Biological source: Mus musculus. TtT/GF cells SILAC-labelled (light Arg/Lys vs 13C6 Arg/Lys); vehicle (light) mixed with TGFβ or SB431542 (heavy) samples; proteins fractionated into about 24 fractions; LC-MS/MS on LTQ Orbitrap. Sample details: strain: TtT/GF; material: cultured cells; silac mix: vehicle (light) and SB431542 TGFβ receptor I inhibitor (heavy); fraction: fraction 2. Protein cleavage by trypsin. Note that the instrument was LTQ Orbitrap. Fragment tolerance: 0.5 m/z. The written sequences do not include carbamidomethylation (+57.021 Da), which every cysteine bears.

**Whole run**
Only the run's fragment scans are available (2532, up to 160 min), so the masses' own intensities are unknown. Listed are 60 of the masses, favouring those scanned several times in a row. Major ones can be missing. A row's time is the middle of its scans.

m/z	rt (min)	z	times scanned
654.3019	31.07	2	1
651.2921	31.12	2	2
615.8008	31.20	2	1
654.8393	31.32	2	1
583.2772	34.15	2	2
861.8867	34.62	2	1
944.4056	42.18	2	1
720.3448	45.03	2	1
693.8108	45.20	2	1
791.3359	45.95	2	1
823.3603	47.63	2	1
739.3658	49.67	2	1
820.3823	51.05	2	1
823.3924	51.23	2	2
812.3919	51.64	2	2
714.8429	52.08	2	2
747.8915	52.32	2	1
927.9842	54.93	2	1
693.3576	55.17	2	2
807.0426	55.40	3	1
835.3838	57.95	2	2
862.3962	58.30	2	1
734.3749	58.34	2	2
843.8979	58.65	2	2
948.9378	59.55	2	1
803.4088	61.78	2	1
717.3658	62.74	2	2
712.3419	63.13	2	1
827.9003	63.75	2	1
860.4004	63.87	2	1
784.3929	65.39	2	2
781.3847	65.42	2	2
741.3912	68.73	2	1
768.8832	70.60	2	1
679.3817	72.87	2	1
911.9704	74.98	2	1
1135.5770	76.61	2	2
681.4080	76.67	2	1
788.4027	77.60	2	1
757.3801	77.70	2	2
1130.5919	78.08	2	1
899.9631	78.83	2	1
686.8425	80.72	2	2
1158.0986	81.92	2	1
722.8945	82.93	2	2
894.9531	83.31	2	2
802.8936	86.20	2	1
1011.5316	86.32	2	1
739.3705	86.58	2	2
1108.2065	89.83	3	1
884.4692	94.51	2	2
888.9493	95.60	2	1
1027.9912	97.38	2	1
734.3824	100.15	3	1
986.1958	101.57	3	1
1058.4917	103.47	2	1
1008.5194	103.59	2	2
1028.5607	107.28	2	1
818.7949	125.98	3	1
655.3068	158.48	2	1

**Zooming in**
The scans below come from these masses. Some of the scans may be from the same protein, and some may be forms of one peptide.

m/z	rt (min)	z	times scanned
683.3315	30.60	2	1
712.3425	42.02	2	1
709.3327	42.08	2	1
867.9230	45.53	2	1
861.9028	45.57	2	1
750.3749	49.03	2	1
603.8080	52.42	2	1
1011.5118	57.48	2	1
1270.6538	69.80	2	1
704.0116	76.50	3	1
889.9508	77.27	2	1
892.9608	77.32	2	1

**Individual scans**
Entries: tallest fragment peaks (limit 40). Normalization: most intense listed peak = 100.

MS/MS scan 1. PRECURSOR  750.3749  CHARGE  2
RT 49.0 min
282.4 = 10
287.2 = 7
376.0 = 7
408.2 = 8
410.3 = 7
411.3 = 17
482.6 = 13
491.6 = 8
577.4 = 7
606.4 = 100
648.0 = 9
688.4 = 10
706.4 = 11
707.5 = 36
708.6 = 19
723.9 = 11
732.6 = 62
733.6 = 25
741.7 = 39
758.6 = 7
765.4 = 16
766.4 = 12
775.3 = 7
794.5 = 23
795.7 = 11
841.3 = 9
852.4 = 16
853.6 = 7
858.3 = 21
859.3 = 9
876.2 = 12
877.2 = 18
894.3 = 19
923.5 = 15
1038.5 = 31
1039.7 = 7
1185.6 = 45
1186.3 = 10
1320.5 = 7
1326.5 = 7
Assignments: y2 at 282.4, a4 at 287.2, y3 at 410.3, b6 at 577.4, y5 at 606.4, b7 at 706.4, y6 at 707.5, y6 M+1 at 708.6, precursor-H2O++ at 741.7, b8-H2O at 775.3, y7 at 794.5, y7 M+1 at 795.7, b9 at 894.3, y8 at 923.5, y9 at 1038.5, y10 at 1185.6
Interpretation: GSGIFDESTPVQTR[Label:13C(6)], 0.99

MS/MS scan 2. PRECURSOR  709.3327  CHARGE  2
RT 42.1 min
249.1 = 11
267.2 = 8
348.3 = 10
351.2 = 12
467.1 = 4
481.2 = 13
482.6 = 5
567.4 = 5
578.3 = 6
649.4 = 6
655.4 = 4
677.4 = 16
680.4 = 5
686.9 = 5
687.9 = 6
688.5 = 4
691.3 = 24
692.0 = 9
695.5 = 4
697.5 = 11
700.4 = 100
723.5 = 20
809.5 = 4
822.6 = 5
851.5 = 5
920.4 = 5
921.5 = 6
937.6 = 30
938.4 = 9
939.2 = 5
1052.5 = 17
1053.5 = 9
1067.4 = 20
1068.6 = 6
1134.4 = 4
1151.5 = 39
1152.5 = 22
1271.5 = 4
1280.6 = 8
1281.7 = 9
Assignments: b2-H2O at 249.1, b2 at 267.2, b3-H2O at 348.3, y3 at 351.2, b4 at 481.2, y5 at 567.4, y6 at 680.4, precursor-H2O++ at 700.4, y7 at 809.5, b7 at 851.5, y8-NH3 at 920.4, y8 at 937.6, y8 M+1 at 938.4, y9 at 1052.5, y9 M+1 at 1053.5, b9 at 1067.4, b9 M+1 at 1068.6, y10 at 1151.5, y10 M+1 at 1152.5, b11 at 1271.5, y11 at 1280.6
Interpretation: HEVDQELTDGFK, 0.99

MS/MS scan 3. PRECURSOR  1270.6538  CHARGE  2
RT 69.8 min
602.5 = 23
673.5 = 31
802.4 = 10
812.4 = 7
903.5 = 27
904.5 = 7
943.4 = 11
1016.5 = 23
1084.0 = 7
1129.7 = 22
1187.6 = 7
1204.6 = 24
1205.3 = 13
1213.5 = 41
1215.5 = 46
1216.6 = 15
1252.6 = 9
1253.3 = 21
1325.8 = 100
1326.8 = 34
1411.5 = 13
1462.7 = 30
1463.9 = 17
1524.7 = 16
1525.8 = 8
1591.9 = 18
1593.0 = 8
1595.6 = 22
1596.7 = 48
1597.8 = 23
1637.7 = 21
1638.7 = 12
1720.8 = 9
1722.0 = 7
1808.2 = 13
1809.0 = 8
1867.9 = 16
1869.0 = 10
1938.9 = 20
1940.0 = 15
Assignments: y5 at 602.5, y6 at 673.5, y7 at 802.4, y8 at 903.5, y9 at 1016.5, y10 at 1129.7, a10 at 1187.6, y21++ at 1213.5, b10 at 1215.5, b10 M+1 at 1216.6, y12 at 1325.8, y12 M+1 at 1326.8, b12 at 1411.5, y13 at 1462.7, y13 M+1 at 1463.9, b13 at 1524.7, b13 M+1 at 1525.8, y14 at 1591.9, y14 M+1 at 1593.0, b14 at 1637.7, b14 M+1 at 1638.7, y15 or b15-H2O at 1720.8, b16 at 1867.9, b16 M+1 at 1869.0, b17 at 1938.9, b17 M+1 at 1940.0
Interpretation: DQLQTFSEEHPVLLTEAPLNPR[Label:13C(6)], 0.99

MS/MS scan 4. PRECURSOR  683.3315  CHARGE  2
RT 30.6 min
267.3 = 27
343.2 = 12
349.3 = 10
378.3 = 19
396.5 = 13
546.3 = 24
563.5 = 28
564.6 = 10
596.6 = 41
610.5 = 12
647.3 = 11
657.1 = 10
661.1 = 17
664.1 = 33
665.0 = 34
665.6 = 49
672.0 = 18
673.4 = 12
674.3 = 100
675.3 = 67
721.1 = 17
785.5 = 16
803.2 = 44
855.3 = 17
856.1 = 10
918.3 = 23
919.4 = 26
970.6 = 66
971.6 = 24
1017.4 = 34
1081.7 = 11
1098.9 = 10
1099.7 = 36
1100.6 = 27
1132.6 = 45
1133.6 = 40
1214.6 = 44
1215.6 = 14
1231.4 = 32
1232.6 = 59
Assignments: y2 at 267.3, b3 at 349.3, y3-H2O at 378.3, y3 at 396.5, b5-NH3 at 546.3, b5 at 563.5, b5 M+1 at 564.6, y6 at 803.2, b7 at 855.3, y7 at 918.3, b8 at 970.6, b8 M+1 at 971.6, y8 at 1017.4, b9-H2O at 1081.7, b9 at 1099.7, b9 M+1 at 1100.6, y9 at 1132.6, y9 M+1 at 1133.6, y10 at 1231.4
Interpretation: K[Label:13C(6)]VDVDEYDENK[Label:13C(6)], 0.99

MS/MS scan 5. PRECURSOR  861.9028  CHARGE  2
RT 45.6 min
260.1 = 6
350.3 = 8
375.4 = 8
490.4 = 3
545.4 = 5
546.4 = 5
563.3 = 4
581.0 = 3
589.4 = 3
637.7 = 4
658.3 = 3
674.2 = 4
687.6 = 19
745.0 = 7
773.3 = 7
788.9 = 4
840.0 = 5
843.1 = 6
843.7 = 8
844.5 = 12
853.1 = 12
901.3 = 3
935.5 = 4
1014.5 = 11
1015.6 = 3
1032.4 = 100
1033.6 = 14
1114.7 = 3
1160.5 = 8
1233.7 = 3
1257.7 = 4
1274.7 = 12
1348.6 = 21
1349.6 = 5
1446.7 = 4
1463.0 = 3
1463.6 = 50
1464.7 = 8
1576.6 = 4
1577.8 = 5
Assignments: y2 at 260.1, b3 at 350.3, y3 at 375.4, y4 at 490.4, b5-H2O at 545.4, b5 at 563.3, y10++ at 581.0, y5 at 589.4, y11++ at 637.7, b6-NH3 at 674.2, y12++ at 687.6, y13++ at 745.0, b14++ at 788.9, precursor-H2O++ at 853.1, y8 at 935.5, y9-H2O at 1014.5, y9 at 1032.4, y9 M+1 at 1033.6, y10 at 1160.5, b11 at 1233.7, y11-NH3 at 1257.7, y11 at 1274.7, b12 at 1348.6, b12 M+1 at 1349.6, b13-NH3 at 1446.7, b13 at 1463.6, b13 M+1 at 1464.7, b14 at 1576.6
Interpretation: SFDVNKPGCEVDDLK, 0.99

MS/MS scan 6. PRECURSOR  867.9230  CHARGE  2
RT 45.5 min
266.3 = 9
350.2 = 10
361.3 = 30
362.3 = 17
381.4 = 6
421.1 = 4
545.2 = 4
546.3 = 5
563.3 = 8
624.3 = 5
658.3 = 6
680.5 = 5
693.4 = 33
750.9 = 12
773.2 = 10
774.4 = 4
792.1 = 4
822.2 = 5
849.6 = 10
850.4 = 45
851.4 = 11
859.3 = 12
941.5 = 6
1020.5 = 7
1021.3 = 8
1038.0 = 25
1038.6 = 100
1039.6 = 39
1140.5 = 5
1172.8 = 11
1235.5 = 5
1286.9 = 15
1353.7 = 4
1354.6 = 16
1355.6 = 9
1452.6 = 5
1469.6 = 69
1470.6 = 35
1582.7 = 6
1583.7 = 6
Compared with scan 5, the neutral mass is about 12.04 Da heavier. Recurring here: scan 5's b3 and b5. Shifted by that mass, divided by the ion's charge: that scan's y10 to 1172.8, y11 to 1286.9, y12++ to 693.4, y13++ to 750.9.
Assignments: y2 at 266.3, b3 at 350.2, y3 at 381.4, a4 at 421.1, b5-H2O at 545.2, b5-NH3 at 546.3, b5 at 563.3, b6-NH3 at 680.5, y12++ at 693.4, y13++ at 750.9, b14++ at 792.1, y8 at 941.5, y9-H2O at 1020.5, y9-NH3 at 1021.3, y9 at 1038.6, y9 M+1 at 1039.6, b10 at 1140.5, y10 at 1172.8, y11 at 1286.9, b12 at 1354.6, b12 M+1 at 1355.6, b13-NH3 at 1452.6, b13 at 1469.6, b13 M+1 at 1470.6, b14 at 1582.7, b14 M+1 at 1583.7
Interpretation: SFDVNK[Label:13C(6)]PGCEVDDLK[Label:13C(6)], 0.99

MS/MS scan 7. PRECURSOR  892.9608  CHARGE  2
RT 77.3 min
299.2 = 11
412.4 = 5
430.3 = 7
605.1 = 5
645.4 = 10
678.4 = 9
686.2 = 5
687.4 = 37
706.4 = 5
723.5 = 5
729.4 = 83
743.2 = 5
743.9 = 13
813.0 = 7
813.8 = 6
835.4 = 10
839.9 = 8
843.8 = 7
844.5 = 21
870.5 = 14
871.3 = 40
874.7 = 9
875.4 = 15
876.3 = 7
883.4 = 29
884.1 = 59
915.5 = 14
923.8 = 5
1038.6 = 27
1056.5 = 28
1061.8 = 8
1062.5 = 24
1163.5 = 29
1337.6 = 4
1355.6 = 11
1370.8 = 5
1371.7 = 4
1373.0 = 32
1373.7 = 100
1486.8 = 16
Assignments: b3 at 299.2, b4 at 412.4, y3 at 430.3, y12-H2O++ at 678.4, y12++ at 687.4, b7-NH3 at 706.4, b7 at 723.5, y6 at 729.4, y13++ at 743.9, y7 at 844.5, b8 at 870.5, precursor-H2O++ at 884.1, y8 at 915.5, b10-H2O at 1038.6, b10 at 1056.5, y9 at 1062.5, y10 at 1163.5, b13-H2O at 1337.6, b13 at 1355.6, y12 at 1373.7, y13 at 1486.8
Interpretation: QGLLPLTFADPSDYNK[Label:13C(6)], 0.99

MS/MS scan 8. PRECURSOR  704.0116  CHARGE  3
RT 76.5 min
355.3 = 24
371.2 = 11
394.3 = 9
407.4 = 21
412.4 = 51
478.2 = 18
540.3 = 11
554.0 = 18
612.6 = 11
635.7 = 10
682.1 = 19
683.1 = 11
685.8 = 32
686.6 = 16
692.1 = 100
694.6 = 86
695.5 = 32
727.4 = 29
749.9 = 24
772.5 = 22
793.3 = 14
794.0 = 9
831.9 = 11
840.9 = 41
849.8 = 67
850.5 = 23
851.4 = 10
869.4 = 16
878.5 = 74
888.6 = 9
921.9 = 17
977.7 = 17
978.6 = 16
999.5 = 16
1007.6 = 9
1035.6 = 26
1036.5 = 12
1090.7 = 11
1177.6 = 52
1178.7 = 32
Assignments: y3 at 355.3, y4-H2O at 394.3, a4 at 407.4, y4 at 412.4, y6 at 612.6, b6 or b11++ at 635.7, y12++ at 682.1, y7 at 727.4, b13++ at 749.9, y8 or b15-H2O++ at 840.9, b15++ at 849.8, b16++ at 878.5, b17++ at 921.9
Interpretation: EHAPSIIFMDEIDSIGSSR[Label:13C(6)], 0.99

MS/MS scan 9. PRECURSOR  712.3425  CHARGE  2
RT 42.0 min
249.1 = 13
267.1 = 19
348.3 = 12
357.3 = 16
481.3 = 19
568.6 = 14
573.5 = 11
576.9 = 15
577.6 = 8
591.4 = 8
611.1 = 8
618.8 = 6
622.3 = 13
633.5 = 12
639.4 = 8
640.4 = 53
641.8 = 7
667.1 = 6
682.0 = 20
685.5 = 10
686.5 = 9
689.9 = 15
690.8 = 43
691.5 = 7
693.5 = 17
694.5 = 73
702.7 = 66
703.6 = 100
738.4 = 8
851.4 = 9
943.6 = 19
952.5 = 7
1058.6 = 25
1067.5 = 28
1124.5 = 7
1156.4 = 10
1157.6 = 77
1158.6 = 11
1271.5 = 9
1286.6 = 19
Relative to scan 2, this peptide measures about 6.02 Da heavier. Recurring here: that scan's b2, b4, b7, b9 and b11. Moved by the same mass: that scan's y3 to 357.3, y5 to 573.5, y8 to 943.6, y9 to 1058.6, y10 to 1157.6.
Assignments: b2-H2O at 249.1, b2 at 267.1, b3-H2O at 348.3, y3 at 357.3, b4 at 481.3, y5 at 573.5, b5-H2O at 591.4, precursor-H2O++ at 703.6, b6 at 738.4, b7 at 851.4, y8 at 943.6, b8 at 952.5, y9 at 1058.6, b9 at 1067.5, b10 at 1124.5, y10 at 1157.6, y10 M+1 at 1158.6, b11 at 1271.5, y11 at 1286.6
Interpretation: HEVDQELTDGFK[Label:13C(6)], 0.99

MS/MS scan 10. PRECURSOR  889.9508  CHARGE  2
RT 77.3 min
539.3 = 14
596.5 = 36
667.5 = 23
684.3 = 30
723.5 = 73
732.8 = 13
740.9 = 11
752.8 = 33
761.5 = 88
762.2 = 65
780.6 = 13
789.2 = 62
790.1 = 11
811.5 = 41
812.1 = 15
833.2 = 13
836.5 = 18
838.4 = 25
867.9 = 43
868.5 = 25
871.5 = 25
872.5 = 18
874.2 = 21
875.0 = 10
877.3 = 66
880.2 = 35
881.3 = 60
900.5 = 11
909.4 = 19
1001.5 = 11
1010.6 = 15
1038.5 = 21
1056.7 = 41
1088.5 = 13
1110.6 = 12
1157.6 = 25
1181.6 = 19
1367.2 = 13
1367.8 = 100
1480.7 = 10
Against scan 7, the neutral mass is about 6.02 Da lighter. Shifted by that mass, divided by the ion's charge: that scan's y7 to 838.4, y8 to 909.4, y10 to 1157.6, y12 to 1367.8, y12++ to 684.3.
Assignments: y4 at 539.3, y12++ at 684.3, y6 or b7 at 723.5, y13++ at 740.9, y7 at 838.4, precursor-H2O++ at 881.3, y8 at 909.4, y9-H2O or b10-H2O at 1038.5, y9 or b10 at 1056.7, y10 at 1157.6, y12 at 1367.8, y13 at 1480.7
Interpretation: QGLLPLTFADPSDYNK, 0.99

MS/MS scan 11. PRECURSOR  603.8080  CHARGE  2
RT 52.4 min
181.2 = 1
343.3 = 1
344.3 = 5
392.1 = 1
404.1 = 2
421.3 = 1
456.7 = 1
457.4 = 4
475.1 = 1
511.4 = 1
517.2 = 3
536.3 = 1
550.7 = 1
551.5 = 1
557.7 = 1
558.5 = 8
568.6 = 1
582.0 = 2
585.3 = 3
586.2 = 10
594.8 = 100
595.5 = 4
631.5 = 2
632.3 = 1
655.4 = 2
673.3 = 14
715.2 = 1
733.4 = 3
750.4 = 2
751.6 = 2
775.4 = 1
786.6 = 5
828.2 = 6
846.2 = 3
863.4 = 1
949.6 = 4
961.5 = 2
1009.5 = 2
Assignments: y1 at 181.2, y2 at 344.3, b3-NH3 at 404.1, y3 at 457.4, b4-NH3 at 517.2, y4 at 558.5, precursor-H2O++ at 594.8, y5 at 673.3, b6-NH3 at 733.4, b6 at 750.4, y6 at 786.6, y7 at 949.6
Interpretation: QEYLDTLYR[Label:13C(6)], 0.99

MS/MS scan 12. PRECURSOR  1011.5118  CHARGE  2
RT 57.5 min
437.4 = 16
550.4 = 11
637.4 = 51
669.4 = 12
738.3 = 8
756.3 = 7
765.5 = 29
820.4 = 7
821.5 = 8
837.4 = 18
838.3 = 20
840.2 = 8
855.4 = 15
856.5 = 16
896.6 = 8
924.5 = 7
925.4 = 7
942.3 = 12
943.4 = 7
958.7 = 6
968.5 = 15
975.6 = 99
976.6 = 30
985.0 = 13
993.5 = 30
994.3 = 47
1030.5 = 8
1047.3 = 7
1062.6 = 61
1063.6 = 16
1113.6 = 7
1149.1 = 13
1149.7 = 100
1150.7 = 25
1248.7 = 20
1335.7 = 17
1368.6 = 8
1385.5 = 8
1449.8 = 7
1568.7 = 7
Assignments: y3 at 437.4, y4 at 550.4, y5 at 637.4, b6-H2O at 669.4, b7-H2O at 756.3, y6 at 765.5, y15++ at 840.2, b8-H2O at 855.4, b8-NH3 at 856.5, y16++ at 896.6, y8-NH3 at 958.7, y8 at 975.6, y8 M+1 at 976.6, b10-NH3 at 1030.5, y9 at 1062.6, y9 M+1 at 1063.6, y10 at 1149.7, y10 M+1 at 1150.7, y11 at 1248.7, y12 at 1335.7, b13-NH3 at 1368.6, y13 at 1449.8, b15-NH3 at 1568.7
Interpretation: ETIDNNSVSSPLQSLQQR[Label:13C(6)], 0.99

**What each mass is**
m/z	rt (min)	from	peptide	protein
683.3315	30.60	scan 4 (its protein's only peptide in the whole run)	K[Label:13C(6)]VDVDEYDENK[Label:13C(6)]	Arpc5 (rests on one peptide)
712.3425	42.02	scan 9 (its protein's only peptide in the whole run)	HEVDQELTDGFK[Label:13C(6)]	Tor1aip1 (rests on one peptide)
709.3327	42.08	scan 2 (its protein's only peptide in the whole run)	HEVDQELTDGFK	Tor1aip1 (rests on one peptide)
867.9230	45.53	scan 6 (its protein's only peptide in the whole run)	SFDVNK[Label:13C(6)]PGCEVDDLK[Label:13C(6)]	Eif2s3x (or a close relative) (rests on one peptide)
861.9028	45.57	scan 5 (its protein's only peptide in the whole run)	SFDVNKPGCEVDDLK	Eif2s3x (or a close relative) (rests on one peptide)
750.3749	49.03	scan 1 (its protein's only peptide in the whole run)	GSGIFDESTPVQTR[Label:13C(6)]	Jpt2 (rests on one peptide)
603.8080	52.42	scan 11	QEYLDTLYR[Label:13C(6)]	Eif3e
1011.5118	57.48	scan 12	ETIDNNSVSSPLQSLQQR[Label:13C(6)]	Eif3e
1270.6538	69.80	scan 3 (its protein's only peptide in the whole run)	DQLQTFSEEHPVLLTEAPLNPR[Label:13C(6)]	Actr1a (rests on one peptide)
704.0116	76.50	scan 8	EHAPSIIFMDEIDSIGSSR[Label:13C(6)]	Psmc5
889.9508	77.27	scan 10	QGLLPLTFADPSDYNK	Aco2
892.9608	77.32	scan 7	QGLLPLTFADPSDYNK[Label:13C(6)]	Aco2

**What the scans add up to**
- Scans 11 and 12: 2 peptides of Eukaryotic translation initiation factor 3 subunit E (Eif3e, P60229). These scans cover residues 125-133 and 194-211 of its 445 residues.